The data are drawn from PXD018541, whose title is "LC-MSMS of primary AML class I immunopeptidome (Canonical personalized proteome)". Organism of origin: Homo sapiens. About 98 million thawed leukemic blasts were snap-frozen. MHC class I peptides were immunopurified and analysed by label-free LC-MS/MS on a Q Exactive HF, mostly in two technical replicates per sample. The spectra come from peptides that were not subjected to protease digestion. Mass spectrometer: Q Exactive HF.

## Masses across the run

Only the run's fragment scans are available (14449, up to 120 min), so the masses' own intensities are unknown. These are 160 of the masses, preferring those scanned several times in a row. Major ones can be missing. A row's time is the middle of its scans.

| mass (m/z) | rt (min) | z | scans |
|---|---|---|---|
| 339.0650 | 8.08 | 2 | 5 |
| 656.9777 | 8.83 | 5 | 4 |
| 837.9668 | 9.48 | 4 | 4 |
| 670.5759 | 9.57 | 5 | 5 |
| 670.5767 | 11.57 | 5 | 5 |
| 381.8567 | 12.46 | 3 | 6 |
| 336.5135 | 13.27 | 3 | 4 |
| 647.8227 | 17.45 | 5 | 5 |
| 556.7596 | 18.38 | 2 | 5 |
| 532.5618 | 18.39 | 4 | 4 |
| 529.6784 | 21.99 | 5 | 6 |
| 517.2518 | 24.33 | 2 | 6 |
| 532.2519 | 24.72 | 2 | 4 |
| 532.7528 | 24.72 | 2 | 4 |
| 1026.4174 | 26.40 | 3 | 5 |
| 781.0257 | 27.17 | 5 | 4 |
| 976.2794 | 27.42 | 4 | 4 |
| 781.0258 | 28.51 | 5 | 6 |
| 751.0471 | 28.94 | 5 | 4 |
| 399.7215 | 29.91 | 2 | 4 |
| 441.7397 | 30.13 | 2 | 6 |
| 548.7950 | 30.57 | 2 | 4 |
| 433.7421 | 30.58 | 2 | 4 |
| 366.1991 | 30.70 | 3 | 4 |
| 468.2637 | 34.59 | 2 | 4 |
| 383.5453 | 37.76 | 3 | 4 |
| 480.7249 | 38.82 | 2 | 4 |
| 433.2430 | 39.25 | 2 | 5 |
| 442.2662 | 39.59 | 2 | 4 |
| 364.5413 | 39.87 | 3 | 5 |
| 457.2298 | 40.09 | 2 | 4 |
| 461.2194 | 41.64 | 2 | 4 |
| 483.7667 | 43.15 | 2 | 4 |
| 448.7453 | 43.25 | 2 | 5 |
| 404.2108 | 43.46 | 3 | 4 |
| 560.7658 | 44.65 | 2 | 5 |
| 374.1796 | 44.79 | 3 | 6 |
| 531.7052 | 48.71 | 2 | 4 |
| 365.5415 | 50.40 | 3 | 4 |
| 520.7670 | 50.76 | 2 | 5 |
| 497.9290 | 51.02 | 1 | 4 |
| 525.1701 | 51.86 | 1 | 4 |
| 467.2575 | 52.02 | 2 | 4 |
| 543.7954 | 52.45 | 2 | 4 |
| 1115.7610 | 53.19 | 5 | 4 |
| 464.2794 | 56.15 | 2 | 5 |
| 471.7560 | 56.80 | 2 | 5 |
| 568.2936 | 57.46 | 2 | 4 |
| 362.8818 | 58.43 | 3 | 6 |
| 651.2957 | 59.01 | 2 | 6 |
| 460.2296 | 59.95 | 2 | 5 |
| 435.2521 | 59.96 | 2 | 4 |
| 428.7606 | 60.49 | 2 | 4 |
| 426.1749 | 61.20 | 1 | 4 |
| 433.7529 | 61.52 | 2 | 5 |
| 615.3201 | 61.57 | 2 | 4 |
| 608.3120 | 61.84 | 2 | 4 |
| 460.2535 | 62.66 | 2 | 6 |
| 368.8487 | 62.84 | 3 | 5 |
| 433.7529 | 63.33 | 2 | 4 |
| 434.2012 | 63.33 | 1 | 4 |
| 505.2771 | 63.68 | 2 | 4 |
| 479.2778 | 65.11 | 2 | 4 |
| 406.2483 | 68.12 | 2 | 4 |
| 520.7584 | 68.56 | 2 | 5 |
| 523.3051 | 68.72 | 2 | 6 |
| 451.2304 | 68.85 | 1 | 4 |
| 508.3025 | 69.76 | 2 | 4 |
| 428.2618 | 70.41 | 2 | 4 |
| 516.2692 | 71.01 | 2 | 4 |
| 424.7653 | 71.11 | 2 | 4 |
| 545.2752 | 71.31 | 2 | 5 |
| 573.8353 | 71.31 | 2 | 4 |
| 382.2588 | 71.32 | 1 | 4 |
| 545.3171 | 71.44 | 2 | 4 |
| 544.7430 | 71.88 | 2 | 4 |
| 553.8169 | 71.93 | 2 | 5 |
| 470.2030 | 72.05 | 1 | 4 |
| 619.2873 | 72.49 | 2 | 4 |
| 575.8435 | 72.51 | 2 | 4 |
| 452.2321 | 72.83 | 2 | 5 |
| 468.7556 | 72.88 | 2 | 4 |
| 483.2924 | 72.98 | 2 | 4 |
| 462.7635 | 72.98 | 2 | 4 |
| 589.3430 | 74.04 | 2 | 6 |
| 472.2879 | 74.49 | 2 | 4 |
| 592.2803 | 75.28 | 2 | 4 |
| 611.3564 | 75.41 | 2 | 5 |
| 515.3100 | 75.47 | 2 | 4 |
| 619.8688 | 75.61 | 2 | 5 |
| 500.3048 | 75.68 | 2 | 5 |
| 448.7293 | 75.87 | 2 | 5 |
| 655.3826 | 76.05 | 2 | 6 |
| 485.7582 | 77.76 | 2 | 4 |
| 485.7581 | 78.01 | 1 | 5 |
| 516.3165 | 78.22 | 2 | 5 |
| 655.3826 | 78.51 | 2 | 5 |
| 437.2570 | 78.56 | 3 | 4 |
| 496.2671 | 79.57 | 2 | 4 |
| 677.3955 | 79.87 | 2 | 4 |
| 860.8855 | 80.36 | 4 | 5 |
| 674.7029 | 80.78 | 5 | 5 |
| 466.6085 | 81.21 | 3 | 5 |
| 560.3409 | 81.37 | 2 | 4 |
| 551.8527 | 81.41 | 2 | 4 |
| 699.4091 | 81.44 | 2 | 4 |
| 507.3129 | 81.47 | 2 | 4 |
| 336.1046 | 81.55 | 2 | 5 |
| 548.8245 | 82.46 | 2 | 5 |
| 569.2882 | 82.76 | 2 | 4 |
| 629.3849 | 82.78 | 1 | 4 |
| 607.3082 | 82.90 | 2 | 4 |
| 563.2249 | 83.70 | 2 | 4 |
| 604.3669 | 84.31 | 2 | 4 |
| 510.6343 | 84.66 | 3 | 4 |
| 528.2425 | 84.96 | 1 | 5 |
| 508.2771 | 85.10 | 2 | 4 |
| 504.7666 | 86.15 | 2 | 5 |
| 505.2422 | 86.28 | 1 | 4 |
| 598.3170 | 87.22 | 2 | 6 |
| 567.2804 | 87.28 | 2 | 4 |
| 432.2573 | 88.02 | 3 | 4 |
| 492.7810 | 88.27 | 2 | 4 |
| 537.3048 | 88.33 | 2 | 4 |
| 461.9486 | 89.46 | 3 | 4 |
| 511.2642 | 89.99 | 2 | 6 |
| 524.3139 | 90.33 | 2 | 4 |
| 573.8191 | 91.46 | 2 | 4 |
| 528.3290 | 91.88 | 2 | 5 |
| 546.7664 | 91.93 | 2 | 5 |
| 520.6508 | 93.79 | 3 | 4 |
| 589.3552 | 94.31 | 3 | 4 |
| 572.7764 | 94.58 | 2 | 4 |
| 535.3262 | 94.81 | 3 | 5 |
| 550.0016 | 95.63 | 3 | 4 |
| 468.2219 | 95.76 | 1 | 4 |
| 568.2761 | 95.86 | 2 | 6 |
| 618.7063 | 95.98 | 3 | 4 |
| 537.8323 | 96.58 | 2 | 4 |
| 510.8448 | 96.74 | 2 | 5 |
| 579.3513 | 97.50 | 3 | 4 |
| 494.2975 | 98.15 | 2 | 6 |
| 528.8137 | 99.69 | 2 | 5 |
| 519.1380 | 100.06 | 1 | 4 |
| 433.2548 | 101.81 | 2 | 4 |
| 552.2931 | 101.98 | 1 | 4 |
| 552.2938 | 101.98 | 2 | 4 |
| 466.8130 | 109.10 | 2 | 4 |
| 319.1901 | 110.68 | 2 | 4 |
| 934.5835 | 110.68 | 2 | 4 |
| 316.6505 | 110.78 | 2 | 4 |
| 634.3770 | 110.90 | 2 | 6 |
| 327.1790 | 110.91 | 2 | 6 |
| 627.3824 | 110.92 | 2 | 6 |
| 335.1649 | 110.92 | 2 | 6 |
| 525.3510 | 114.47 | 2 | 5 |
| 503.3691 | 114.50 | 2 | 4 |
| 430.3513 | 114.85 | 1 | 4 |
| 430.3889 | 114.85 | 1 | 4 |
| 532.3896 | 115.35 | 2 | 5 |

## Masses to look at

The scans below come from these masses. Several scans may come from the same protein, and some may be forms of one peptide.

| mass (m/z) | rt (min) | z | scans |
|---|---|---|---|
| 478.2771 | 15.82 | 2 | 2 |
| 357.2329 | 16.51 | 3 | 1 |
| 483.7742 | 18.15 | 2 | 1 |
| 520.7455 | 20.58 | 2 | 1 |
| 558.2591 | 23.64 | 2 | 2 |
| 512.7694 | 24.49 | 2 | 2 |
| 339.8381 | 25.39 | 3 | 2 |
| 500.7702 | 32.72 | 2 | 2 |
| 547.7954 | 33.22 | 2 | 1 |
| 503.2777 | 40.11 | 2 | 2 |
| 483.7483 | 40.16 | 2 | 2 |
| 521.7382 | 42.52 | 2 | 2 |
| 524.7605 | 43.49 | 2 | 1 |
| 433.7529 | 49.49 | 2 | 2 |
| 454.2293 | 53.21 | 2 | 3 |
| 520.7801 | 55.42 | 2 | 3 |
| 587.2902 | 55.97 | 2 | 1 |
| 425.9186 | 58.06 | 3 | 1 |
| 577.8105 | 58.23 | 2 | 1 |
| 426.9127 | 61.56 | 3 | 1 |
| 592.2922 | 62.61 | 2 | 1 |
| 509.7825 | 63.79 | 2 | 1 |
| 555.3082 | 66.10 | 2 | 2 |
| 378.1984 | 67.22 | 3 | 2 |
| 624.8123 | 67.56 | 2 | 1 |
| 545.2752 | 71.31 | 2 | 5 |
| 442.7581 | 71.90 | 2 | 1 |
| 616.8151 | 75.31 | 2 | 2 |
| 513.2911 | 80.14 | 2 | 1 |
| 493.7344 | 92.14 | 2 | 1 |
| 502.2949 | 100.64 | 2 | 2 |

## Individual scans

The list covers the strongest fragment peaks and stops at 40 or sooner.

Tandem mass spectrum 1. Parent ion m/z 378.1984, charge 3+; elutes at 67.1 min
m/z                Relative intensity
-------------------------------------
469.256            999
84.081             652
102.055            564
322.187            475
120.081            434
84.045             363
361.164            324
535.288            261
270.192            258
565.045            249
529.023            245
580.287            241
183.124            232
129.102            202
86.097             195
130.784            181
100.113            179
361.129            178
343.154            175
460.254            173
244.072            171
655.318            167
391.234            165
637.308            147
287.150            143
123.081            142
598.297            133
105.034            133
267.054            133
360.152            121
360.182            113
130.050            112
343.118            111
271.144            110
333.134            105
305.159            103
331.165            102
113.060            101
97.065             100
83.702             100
Putative peptide: KYVSGEFRF, 99%
Assignments:
E-H2O immonium 84.045
K-NH3 immonium 84.081
E immonium 102.055
F immonium 120.081
y2-NH3 305.159
y2 322.187
b3 391.234
b4-H2O 460.254
y3 469.256
b5 535.288
y4-H2O 580.287
y4 598.297
y5-H2O 637.308
y5 655.318

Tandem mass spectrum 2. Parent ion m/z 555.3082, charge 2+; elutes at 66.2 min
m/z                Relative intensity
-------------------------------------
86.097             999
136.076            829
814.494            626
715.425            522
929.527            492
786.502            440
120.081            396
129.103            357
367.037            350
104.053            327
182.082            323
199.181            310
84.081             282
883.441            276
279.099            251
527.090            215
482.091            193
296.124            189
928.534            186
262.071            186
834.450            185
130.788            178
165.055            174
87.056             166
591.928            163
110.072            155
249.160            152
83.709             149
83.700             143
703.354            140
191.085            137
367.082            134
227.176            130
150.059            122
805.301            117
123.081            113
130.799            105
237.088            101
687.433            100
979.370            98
Putative peptide: ILARNFVNY, 99%
Assignments:
L/I immonium 86.097
N immonium 87.056
F immonium 120.081
Y immonium 136.076
y1 182.082
a2 199.181
b2 227.176
y2-NH3 279.099
y2 296.124
a6 687.433
b6 715.425
a7 786.502
b7 814.494
y7 883.441
b8 928.534

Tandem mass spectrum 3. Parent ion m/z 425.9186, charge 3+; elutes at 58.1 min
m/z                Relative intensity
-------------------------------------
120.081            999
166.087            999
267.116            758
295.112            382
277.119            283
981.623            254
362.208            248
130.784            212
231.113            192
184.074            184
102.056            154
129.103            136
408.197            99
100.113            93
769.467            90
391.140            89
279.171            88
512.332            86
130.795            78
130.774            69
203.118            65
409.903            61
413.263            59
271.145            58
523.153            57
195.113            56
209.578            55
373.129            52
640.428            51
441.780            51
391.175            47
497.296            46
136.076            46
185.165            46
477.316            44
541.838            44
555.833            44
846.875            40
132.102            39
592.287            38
Putative peptide: RQKVKELVEF, 99%
Assignments:
E immonium 102.056
F immonium 120.081
y1 166.087
y2-H2O 277.119
b3 413.263
b7++ 441.780
b4 512.332
b9++ 555.833
b5 640.428
b6 769.467
b8 981.623

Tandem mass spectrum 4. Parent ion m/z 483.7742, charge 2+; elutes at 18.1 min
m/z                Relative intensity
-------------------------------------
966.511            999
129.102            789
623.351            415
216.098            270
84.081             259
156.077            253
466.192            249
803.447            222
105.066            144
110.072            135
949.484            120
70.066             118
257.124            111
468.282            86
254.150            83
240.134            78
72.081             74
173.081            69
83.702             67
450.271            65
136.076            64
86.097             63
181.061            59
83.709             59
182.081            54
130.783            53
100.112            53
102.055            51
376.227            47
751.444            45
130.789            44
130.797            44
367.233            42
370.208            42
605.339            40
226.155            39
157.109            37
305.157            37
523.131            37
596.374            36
Putative peptide: SQKPGVLTH, 99%
Assignments:
P immonium 70.066
V immonium 72.081
K-NH3 immonium 84.081
L/I immonium 86.097
H immonium 110.072
y1 156.077
b2 216.098
internal PGV 254.150
y2 257.124
internal PGVL 367.233
y3 370.208
y7++ 376.227
internal PGVLT 468.282
y6-H2O 605.339
y6 623.351
y7 751.444

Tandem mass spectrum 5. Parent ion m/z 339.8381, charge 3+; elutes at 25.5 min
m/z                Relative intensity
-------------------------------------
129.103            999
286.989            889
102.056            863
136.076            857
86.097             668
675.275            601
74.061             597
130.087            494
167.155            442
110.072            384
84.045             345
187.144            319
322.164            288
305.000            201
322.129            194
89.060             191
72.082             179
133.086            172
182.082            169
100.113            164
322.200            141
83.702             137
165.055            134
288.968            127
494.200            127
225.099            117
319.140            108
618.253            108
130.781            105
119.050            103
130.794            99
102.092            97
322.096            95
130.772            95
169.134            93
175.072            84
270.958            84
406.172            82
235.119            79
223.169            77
Putative peptide: TLKGPDSHY, 99%
Assignments:
a1 74.061
L/I immonium 86.097
H immonium 110.072
Y immonium 136.076
y1 182.082
a2 187.144
y2 319.140
y3 406.172
y5 618.253
y6 675.275

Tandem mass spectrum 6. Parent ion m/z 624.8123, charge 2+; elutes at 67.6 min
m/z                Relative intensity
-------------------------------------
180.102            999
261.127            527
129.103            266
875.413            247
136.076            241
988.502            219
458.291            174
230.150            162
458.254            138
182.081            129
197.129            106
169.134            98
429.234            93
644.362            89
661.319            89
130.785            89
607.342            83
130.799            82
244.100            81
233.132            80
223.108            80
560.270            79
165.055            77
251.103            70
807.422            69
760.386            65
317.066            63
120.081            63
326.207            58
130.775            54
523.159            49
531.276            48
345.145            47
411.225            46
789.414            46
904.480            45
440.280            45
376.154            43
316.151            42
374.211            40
Putative peptide: LM(ox)IDVTKSYY, 99%
Assignments:
Y immonium 136.076
y1 182.081
b2-CH4SO 197.129
a2 233.132
b2 261.127
internal DVT 316.151
y2 345.145
b3 374.211
internal M(ox)ID 376.154
internal IDVT 429.234
y4 560.270
y5 661.319
y6 760.386
y7 875.413
b8 904.480
y8 988.502

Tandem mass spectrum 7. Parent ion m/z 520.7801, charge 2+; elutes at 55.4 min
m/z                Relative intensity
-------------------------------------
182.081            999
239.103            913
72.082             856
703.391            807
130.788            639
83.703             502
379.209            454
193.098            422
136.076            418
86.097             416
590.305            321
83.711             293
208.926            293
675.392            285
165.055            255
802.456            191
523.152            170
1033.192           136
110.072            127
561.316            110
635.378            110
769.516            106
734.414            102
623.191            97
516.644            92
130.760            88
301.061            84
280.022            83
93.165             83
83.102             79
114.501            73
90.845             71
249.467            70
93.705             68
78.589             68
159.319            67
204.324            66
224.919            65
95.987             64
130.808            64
Putative peptide: LQHPNIVGY, 99%
Assignments:
V immonium 72.082
L/I immonium 86.097
H immonium 110.072
Y immonium 136.076
y1 182.081
y2 239.103
b3 379.209
b5 590.305
a6 675.392
b6 703.391
b7 802.456

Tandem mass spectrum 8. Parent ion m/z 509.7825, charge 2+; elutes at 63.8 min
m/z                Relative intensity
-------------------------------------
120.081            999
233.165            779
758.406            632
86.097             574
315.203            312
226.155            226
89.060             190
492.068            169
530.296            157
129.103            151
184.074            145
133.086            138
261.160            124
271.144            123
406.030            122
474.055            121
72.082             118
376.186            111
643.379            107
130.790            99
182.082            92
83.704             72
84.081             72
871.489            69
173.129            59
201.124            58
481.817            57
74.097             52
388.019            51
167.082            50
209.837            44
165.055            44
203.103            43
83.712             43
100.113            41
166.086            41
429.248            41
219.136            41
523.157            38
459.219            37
Putative peptide: FLDITNPKA, 99%
Assignments:
K-NH3 immonium 84.081
L/I immonium 86.097
F immonium 120.081
y2-NH3 201.124
internal PK 226.155
a2 233.165
b2 261.160
y3 315.203
b3 376.186
y4 429.248
y5 530.296
y6 643.379
y7 758.406
y8 871.489

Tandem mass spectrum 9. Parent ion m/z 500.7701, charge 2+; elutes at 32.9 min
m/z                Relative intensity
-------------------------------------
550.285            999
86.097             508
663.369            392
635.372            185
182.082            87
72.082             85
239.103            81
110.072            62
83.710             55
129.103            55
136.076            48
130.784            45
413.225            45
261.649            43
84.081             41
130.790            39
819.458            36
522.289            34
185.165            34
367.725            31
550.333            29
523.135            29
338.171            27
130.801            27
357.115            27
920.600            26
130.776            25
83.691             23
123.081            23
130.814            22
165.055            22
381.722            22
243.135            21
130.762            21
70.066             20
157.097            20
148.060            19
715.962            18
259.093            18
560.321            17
Putative peptide: RQGAHIVGY, 99%
Assignments:
V immonium 72.082
L/I immonium 86.097
H immonium 110.072
internal VG-CO 129.103
Y immonium 136.076
internal VG 157.097
y1 182.082
y2 239.103
y3 338.171
b7++ 381.722
b4 413.225
a5 522.289
b5 550.285
a6 635.372
b6 663.369
b8 819.458

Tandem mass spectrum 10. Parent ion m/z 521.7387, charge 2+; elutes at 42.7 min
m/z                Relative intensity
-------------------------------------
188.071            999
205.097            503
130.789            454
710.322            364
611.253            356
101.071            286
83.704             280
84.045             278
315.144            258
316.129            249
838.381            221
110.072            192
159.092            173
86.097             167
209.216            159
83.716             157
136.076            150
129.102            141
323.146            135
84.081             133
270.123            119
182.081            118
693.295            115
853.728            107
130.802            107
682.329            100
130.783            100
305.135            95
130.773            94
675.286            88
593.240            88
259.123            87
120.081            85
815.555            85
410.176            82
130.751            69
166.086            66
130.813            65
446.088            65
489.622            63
Putative peptide: GQHSSNVQW, 99%
Assignments:
Q-NH3 immonium 84.045
Q immonium 101.071
H immonium 110.072
W immonium 159.092
y1 205.097
b3-H2O 305.135
y2-H2O 315.144
y2-NH3 316.129
b3 323.146
b4 410.176
b6-H2O 593.240
b6 611.253
a7 682.329
b7-NH3 693.295
b7 710.322
b8 838.381

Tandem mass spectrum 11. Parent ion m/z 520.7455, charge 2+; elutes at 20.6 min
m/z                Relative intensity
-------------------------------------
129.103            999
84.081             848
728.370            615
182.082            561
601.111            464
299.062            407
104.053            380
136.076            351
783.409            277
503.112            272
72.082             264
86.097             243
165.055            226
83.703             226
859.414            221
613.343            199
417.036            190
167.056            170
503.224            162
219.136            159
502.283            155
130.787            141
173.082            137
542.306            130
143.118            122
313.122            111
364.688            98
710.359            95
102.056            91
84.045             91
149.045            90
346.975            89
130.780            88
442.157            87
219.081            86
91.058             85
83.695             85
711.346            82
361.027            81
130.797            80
Putative peptide: RQKEADMY, 99%
Assignments:
E-H2O immonium 84.045
K-NH3 immonium 84.081
E immonium 102.056
M immonium 104.053
Y immonium 136.076
y1 182.082
y2 313.122
b6++ 364.688
b4 542.306
b5 613.343
b6-H2O 710.359
b6-NH3 711.346
b6 728.370
b7 859.414

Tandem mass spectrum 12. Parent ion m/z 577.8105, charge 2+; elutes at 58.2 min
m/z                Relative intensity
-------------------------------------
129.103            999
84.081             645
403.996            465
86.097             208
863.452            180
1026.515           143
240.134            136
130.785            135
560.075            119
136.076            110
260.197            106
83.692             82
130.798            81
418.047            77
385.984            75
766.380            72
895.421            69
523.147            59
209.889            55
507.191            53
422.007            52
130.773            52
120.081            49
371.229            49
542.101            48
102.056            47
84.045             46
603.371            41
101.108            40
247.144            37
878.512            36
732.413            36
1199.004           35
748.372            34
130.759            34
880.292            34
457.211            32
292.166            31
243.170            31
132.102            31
Putative peptide: KYMETIEKL, 99%
Assignments:
E-H2O immonium 84.045
K-NH3 immonium 84.081
L/I immonium 86.097
a1 101.108
E immonium 102.056
y1 132.102
Y immonium 136.076
y2-NH3 243.170
y2 260.197
b2 292.166
y3-H2O 371.229
y5 603.371
y6 732.413
b6-H2O 748.372
b6 766.380
y7 863.452
b7 895.421
y8 1026.515

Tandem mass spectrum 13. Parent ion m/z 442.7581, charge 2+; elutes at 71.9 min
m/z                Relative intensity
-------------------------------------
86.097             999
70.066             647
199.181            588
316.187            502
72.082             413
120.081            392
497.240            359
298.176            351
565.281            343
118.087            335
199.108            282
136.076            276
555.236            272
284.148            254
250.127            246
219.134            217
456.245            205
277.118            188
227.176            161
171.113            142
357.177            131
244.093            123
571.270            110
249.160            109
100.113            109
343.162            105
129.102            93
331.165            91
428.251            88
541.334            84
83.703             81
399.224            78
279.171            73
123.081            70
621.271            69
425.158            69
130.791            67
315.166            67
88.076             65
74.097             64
Putative peptide: LLGDAVPTV, 99%
Assignments:
P immonium 70.066
V immonium 72.082
L/I immonium 86.097
y1 118.087
internal LG 171.113
internal PT 199.108
a2 199.181
y2 219.134
b2 227.176
internal GDA 244.093
y3-H2O 298.176
y3 316.187
internal GDAV 343.162
internal LGDA 357.177
b4 399.224

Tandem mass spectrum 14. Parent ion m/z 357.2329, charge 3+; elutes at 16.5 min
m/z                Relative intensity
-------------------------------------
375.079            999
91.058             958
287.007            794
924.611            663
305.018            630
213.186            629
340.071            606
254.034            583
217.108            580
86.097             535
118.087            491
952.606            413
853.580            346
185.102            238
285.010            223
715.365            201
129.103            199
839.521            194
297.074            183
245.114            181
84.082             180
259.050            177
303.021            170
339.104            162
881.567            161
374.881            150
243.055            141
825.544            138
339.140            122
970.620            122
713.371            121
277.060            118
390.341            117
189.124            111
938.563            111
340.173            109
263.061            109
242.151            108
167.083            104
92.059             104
Putative peptide: VQRKKQIAV, 90%
Assignments:
K-NH3 immonium 84.082
L/I immonium 86.097
y1 118.087
y2 189.124
a7 853.580
b7 881.567
a8 924.611
b8 952.606
y8 970.620

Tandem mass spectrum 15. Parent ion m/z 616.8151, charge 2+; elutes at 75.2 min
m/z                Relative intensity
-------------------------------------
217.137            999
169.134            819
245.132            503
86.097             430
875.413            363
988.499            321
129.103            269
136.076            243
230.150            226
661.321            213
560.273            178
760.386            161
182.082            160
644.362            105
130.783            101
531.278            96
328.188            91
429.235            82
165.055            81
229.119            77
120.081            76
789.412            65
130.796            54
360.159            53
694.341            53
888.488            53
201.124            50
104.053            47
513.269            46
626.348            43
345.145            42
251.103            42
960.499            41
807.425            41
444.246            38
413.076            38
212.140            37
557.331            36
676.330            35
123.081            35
Compared with scan 6, the neutral mass is about 15.99 Da lighter. The peaks in common include scan 6's y1, y2, y4, y5, y6, y7 and y8. Moved by the same mass: that scan's b2 to 245.132, b8 to 888.488.
Putative peptide: LMIDVTKSYY, 99%
Assignments:
L/I immonium 86.097
M immonium 104.053
Y immonium 136.076
y1 182.082
internal VT 201.124
internal TK-H2O 212.140
a2 217.137
internal ID 229.119
internal TK 230.150
b2 245.132
internal SY 251.103
internal IDV 328.188
y2 345.145
internal MID 360.159
internal IDVT 429.235
internal DVTK 444.246
y4 560.273
y5 661.321
y6 760.386
y7 875.413
b8 888.488
y8 988.499

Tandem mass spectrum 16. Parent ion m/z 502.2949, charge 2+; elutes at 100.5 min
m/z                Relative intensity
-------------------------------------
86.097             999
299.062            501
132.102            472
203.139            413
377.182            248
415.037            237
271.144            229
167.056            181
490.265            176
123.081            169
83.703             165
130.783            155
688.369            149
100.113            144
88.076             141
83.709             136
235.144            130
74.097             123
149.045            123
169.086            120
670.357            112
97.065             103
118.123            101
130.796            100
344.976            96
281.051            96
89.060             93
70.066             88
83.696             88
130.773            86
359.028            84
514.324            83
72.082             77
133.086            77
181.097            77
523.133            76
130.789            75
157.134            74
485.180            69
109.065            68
Putative peptide: YVNLPTIAL, 99%
Assignments:
P immonium 70.066
V immonium 72.082
L/I immonium 86.097
y1 132.102
y2 203.139
a2 235.144
b3 377.182
b4 490.265
y5 514.324
b6-H2O 670.357
b6 688.369

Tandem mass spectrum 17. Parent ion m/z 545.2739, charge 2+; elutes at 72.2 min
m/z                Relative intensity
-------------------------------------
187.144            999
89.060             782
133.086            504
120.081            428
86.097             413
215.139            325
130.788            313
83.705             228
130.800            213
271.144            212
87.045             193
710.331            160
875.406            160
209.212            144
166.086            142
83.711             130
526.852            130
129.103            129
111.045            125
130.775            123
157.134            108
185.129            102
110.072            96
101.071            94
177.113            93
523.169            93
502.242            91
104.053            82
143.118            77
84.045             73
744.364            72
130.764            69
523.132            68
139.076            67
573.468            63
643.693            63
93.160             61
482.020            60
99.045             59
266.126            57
Putative peptide: TLMLEHQAF, 99%
Assignments:
E-H2O immonium 84.045
L/I immonium 86.097
Q immonium 101.071
M immonium 104.053
H immonium 110.072
F immonium 120.081
y1 166.086
a2 187.144
b2 215.139
y4 502.242
y6 744.364
y7 875.406

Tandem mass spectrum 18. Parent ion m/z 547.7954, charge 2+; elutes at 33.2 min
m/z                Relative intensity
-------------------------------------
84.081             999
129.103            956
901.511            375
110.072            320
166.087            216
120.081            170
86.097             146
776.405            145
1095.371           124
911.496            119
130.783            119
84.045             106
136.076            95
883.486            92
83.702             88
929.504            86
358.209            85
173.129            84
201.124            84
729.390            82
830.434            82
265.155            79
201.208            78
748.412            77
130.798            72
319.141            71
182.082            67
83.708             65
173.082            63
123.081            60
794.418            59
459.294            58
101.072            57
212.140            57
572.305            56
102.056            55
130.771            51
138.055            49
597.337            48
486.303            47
Putative peptide: KTQKENTVF, 99%
Assignments:
E-H2O immonium 84.045
K-NH3 immonium 84.081
Q immonium 101.072
E immonium 102.056
F immonium 120.081
y1 166.087
b2-H2O 212.140
y2 265.155
b3 358.209
b4 486.303
b5-H2O 597.337
b6 729.390
b7 830.434
a8 901.511
b8-H2O 911.496
b8 929.504

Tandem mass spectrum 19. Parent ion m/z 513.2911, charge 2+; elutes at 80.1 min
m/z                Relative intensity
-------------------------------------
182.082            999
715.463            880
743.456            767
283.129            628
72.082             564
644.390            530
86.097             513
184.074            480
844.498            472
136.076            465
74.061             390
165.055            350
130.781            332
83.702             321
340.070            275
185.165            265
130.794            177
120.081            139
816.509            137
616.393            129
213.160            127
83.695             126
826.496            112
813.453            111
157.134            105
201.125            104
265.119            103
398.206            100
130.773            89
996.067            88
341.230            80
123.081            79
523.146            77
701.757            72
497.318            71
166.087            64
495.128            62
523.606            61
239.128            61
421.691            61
Putative peptide: AIRVGFVTY, 90%
Assignments:
V immonium 72.082
T immonium 74.061
L/I immonium 86.097
F immonium 120.081
Y immonium 136.076
a2 157.134
y1 182.082
internal VT 201.125
y2-H2O 265.119
y2 283.129
b3 341.230
b5 497.318
a6 616.393
b6 644.390
a7 715.463
b7 743.456
a8 816.509
b8-H2O 826.496
b8 844.498

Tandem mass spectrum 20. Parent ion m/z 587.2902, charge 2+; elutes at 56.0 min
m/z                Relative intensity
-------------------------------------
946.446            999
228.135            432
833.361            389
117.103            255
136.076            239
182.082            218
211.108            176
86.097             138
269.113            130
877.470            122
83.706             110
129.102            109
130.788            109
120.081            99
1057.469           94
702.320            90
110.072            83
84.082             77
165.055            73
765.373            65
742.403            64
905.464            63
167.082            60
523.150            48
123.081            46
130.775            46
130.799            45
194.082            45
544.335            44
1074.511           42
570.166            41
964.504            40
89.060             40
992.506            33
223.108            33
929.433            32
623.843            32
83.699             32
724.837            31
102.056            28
Putative peptide: VQIMRNYSY, 99%
Assignments:
L/I immonium 86.097
Y immonium 136.076
y1 182.082
b2-NH3 211.108
b2 228.135
y2 269.113
y5 702.320
b6 742.403
y6 833.361
a7 877.470
b7 905.464
y7 946.446
a8 964.504
b8 992.506
y8-NH3 1057.469
y8 1074.511

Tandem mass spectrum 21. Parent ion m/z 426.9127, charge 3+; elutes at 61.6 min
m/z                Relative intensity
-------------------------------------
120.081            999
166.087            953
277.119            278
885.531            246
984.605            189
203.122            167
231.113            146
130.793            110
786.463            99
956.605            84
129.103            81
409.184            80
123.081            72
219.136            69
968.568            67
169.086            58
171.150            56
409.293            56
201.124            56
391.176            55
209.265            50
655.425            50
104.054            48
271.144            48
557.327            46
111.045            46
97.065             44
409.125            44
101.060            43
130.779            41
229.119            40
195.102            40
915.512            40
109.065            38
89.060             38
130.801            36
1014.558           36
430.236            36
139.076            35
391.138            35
Putative peptide: RLKEKMVVEF, 99%
Assignments:
M immonium 104.054
F immonium 120.081
y1 166.087
internal VE-CO 201.124
internal VE 229.119
y2-H2O 277.119
b9++ 557.327
b5 655.425
b6 786.463
b7 885.531
a8 956.605
b8 984.605

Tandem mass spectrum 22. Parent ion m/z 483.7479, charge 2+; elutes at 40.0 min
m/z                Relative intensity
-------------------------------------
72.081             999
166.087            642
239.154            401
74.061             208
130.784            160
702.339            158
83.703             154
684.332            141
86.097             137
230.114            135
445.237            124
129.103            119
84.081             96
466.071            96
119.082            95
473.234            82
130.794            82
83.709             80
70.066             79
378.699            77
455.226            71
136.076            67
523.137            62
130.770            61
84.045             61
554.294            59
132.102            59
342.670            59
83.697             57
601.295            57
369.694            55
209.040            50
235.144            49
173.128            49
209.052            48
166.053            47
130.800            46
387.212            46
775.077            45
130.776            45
Against scan 18, this peptide measures about 128.09 Da lighter. The peaks in common include that scan's y1. Moved by the same mass: that scan's b3 to 230.114 (b2 here), b6 to 601.295 (b5 here), b7 to 702.339 (b6 here).
Putative peptide: TQKENTVF, 98%
Assignments:
V immonium 72.081
a1 74.061
E-H2O immonium 84.045
K-NH3 immonium 84.081
y1 166.087
b2 230.114
b6-H2O++ 342.670
internal KENT 473.234
b5 601.295
b6-H2O 684.332
b6 702.339

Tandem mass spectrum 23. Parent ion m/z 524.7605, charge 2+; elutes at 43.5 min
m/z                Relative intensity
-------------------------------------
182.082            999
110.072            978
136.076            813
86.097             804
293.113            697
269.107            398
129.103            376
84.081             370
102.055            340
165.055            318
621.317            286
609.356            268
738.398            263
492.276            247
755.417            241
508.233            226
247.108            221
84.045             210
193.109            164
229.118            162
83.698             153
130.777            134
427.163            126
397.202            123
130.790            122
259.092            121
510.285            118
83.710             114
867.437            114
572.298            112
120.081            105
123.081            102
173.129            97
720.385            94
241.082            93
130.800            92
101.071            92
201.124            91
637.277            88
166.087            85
Putative peptide: HMKIVEEY, 99%
Assignments:
E-H2O immonium 84.045
K-NH3 immonium 84.081
L/I immonium 86.097
E immonium 102.055
H immonium 110.072
Y immonium 136.076
y1 182.082
internal VE-CO 201.124
internal VE 229.118
internal EE-H2O 241.082
internal EE 259.092
b2 269.107
y2-H2O 293.113
b3 397.202
b4-H2O 492.276
b4 510.285
b5 609.356
b6-H2O 720.385
b6 738.398
b7 867.437

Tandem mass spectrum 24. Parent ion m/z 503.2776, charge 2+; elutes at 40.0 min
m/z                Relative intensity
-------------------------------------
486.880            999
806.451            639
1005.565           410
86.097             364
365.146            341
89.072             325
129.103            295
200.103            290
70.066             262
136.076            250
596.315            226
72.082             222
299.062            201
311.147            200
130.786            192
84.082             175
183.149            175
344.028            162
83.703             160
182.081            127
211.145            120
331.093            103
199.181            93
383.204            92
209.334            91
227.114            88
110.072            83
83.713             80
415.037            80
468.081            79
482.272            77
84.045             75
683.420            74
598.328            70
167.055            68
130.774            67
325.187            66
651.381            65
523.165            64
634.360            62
Putative peptide: AQPLNVGVAH, 99%
Assignments:
P immonium 70.066
V immonium 72.082
Q-NH3 immonium 84.045
L/I immonium 86.097
H immonium 110.072
b2 200.103
y2 227.114
internal PLN 325.187
y4 383.204
y5 482.272
y6 596.315
y8 806.451

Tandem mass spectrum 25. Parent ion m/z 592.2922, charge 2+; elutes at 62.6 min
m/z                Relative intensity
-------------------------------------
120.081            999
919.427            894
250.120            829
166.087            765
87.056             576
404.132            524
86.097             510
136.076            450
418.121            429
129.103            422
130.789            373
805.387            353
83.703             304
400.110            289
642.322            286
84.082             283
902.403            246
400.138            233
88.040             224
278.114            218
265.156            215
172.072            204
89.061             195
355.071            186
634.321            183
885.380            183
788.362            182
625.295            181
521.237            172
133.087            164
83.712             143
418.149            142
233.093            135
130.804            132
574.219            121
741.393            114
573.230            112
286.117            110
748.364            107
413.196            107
Putative peptide: NYKDLNGNVF, 99%
Assignments:
K-NH3 immonium 84.082
L/I immonium 86.097
a1 87.056
D immonium 88.040
F immonium 120.081
Y immonium 136.076
y1 166.087
internal NG 172.072
a2 250.120
y2 265.156
b2 278.114
internal NGN 286.117
b4 521.237
b5 634.321
b6 748.364
b7-NH3 788.362
b7 805.387
b8-NH3 902.403
b8 919.427

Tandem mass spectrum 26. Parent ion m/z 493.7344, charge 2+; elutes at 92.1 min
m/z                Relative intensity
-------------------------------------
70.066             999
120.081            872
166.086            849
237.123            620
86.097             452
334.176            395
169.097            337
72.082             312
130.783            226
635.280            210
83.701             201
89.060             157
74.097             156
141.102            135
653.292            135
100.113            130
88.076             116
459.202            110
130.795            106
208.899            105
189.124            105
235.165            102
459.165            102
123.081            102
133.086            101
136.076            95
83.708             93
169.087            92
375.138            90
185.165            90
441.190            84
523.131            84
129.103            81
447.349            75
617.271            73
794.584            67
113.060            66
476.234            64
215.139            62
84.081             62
Putative peptide: TYGPSFPAF, 70%
Assignments:
P immonium 70.066
F immonium 120.081
Y immonium 136.076
internal PA-CO 141.102
y1 166.086
internal PA 169.097
y2 237.123
y3 334.176
b6-H2O 635.280
b6 653.292

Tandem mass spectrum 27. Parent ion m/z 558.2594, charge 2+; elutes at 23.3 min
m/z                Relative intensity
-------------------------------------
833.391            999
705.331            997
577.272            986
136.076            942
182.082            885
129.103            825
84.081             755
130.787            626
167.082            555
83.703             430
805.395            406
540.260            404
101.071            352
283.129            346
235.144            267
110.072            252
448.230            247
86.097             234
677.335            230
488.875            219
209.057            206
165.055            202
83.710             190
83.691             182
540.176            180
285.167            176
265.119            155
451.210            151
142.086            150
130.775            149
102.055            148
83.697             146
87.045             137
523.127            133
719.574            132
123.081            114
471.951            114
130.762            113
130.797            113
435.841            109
Putative peptide: RQYEQQTY, 99%
Assignments:
Q immonium 101.071
E immonium 102.055
Y immonium 136.076
y1 182.082
y2-H2O 265.119
y2 283.129
b2 285.167
b3 448.230
b4 577.272
a5 677.335
b5 705.331
a6 805.395
b6 833.391

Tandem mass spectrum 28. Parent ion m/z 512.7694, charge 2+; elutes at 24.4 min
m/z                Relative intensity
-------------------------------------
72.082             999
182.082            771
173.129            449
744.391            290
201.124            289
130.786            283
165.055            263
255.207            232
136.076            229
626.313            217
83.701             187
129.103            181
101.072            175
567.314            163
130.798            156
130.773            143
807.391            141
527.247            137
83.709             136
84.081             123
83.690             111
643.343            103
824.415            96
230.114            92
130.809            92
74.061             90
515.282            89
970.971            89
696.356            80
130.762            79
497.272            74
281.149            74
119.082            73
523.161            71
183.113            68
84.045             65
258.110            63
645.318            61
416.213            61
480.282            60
Putative peptide: VTQESKAVY, 99%
Assignments:
V immonium 72.082
T immonium 74.061
E-H2O immonium 84.045
K-NH3 immonium 84.081
Q immonium 101.072
Y immonium 136.076
a2 173.129
y1 182.082
b2-H2O 183.113
b2 201.124
internal TQ 230.114
internal QE 258.110
y2 281.149
internal ESKA 416.213
y4 480.282
b5-H2O 527.247
y5 567.314
y6 696.356
b7 744.391
y7-NH3 807.391
y7 824.415

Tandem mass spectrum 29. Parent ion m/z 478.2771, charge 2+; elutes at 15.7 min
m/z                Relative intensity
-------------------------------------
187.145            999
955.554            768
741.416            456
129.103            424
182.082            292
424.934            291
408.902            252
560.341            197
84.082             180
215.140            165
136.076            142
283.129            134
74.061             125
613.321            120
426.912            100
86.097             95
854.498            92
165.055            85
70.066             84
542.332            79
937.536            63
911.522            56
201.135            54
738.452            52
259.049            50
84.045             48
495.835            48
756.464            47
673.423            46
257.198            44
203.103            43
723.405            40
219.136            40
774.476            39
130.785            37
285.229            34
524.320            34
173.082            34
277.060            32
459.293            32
Putative peptide: TLKKTTTY, 99%
Assignments:
a1 74.061
K-NH3 immonium 84.082
L/I immonium 86.097
Y immonium 136.076
y1 182.082
a2 187.145
internal TT 203.103
b2 215.140
internal KK 257.198
y2 283.129
internal KKTT 459.293
y5 613.321
b6 673.423
y6-H2O 723.405
y6 741.416
b7-H2O 756.464
b7 774.476
y7 854.498
p 955.554

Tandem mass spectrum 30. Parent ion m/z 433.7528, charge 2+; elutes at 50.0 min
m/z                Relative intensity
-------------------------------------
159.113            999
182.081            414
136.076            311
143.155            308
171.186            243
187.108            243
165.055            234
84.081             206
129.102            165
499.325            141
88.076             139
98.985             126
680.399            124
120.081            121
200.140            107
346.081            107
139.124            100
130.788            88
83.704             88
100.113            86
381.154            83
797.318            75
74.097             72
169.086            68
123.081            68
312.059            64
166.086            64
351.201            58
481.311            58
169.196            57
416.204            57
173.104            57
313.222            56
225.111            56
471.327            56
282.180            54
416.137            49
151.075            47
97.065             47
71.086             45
Putative peptide: SVAKISVY, 90%
Assignments:
K-NH3 immonium 84.081
Y immonium 136.076
a2 159.113
y1 182.081
b2 187.108
internal AK 200.140
internal AKI 313.222
a5 471.327
b5-H2O 481.311
b5 499.325
y6 680.399

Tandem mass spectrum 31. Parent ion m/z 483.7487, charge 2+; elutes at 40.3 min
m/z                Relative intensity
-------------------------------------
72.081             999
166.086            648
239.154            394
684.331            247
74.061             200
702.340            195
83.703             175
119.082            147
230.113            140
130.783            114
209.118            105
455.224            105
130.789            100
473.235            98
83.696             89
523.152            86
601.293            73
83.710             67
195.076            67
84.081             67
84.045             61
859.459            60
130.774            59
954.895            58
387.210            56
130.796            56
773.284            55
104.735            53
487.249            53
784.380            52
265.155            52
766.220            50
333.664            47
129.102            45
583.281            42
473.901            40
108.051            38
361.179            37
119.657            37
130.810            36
The same precursor as scan 22 and at about the same time. Recurring here: scan 22's b2, b5, b6 and y1.
Putative peptide: TQKENTVF, 98%
Assignments:
V immonium 72.081
a1 74.061
E-H2O immonium 84.045
K-NH3 immonium 84.081
y1 166.086
b2 230.113
y2 265.155
internal KENT 473.235
b4 487.249
b5-H2O 583.281
b5 601.293
b6-H2O 684.331
b6 702.340
b7-NH3 784.380

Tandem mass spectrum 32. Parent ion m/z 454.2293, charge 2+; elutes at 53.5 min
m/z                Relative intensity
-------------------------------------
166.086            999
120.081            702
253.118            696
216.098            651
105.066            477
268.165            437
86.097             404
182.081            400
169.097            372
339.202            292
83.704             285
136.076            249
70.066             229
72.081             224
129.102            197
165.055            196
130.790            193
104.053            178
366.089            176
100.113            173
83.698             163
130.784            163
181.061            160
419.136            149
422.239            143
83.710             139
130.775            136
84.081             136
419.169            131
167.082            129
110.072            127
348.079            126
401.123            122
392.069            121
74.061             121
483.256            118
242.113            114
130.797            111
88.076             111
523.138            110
Putative peptide: SQPAVATSF, 99%
Assignments:
P immonium 70.066
V immonium 72.081
T immonium 74.061
F immonium 120.081
y1 166.086
b2 216.098
y2 253.118
internal PAV 268.165
internal PAVA 339.202
b5 483.256

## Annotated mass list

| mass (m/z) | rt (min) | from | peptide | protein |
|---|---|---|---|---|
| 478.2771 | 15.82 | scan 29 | TLKKTTTY | JUP |
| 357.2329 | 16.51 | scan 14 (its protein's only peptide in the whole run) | VQRKKQIAV | FLOT2 (rests on one peptide) |
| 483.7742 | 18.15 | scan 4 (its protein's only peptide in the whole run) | SQKPGVLTH | FAM216A (rests on one peptide) |
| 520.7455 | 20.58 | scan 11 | RQKEADMY | RIOK1 |
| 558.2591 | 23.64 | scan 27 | RQYEQQTY | EIF3L |
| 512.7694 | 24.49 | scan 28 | VTQESKAVY | ESYT1 |
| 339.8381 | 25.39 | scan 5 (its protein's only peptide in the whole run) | TLKGPDSHY | BTBD1 (or a close relative) (rests on one peptide) |
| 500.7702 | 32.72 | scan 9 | RQGAHIVGY | KAT8 |
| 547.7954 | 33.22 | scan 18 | KTQKENTVF | MYB |
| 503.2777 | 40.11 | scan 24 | AQPLNVGVAH | HIPK1 (or a close relative) |
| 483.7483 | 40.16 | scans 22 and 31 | TQKENTVF | MYB |
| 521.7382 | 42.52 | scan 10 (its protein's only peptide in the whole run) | GQHSSNVQW | RANBP2 (rests on one peptide) |
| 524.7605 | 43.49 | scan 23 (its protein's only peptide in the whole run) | HMKIVEEY | SLU7 (rests on one peptide) |
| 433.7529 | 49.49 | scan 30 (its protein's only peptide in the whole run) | SVAKISVY | NEU1 (rests on one peptide) |
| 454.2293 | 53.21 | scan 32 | SQPAVATSF | MYB |
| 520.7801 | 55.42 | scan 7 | LQHPNIVGY | EIF2AK1 |
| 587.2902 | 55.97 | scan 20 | VQIMRNYSY | JUP |
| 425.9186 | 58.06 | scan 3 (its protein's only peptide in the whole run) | RQKVKELVEF | CLINT1 (rests on one peptide) |
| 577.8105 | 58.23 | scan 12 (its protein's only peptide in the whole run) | KYMETIEKL | PPP1R21 (rests on one peptide) |
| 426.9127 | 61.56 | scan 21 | RLKEKMVVEF | ATP6V0D1 |
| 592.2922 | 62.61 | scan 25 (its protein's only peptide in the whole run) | NYKDLNGNVF | SSR1 (rests on one peptide) |
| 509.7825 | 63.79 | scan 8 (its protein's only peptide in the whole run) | FLDITNPKA | UFD1 (rests on one peptide) |
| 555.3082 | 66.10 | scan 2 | ILARNFVNY | RNF34 (or a close relative) |
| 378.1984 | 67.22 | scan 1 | KYVSGEFRF | RIOK1 |
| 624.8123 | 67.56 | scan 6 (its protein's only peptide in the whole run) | LM(ox)IDVTKSYY | DCTN5 (rests on one peptide) |
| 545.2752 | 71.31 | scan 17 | TLMLEHQAF | TRRAP |
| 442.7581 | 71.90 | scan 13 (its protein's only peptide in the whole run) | LLGDAVPTV | APOBR (rests on one peptide) |
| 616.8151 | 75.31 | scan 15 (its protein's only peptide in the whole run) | LMIDVTKSYY | DCTN5 (rests on one peptide) |
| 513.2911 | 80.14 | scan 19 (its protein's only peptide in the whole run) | AIRVGFVTY | SEC24C (rests on one peptide) |
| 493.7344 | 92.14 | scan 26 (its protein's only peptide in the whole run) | TYGPSFPAF (uncertain) | RALGAPB, if the peptide is right (rests on one peptide) |
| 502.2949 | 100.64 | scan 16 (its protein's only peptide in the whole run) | YVNLPTIAL | RPSA2 (or a close relative) (rests on one peptide) |

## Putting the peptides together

- Scans 1 and 11: 2 peptides of Serine/threonine-protein kinase RIO1 (RIOK1, Q9BRS2). These scans cover residues 140-147 and 222-230 of its 568 residues.
- Scans 18, 22, 31 and 32: 3 peptides of Transcriptional activator Myb (MYB, P10242). These scans cover residues 206-214 and 442-450 of its 640 residues.
- Scans 20 and 29: 2 peptides of Junction plakoglobin (JUP, P14923). These scans cover residues 54-61 and 316-324 of its 745 residues.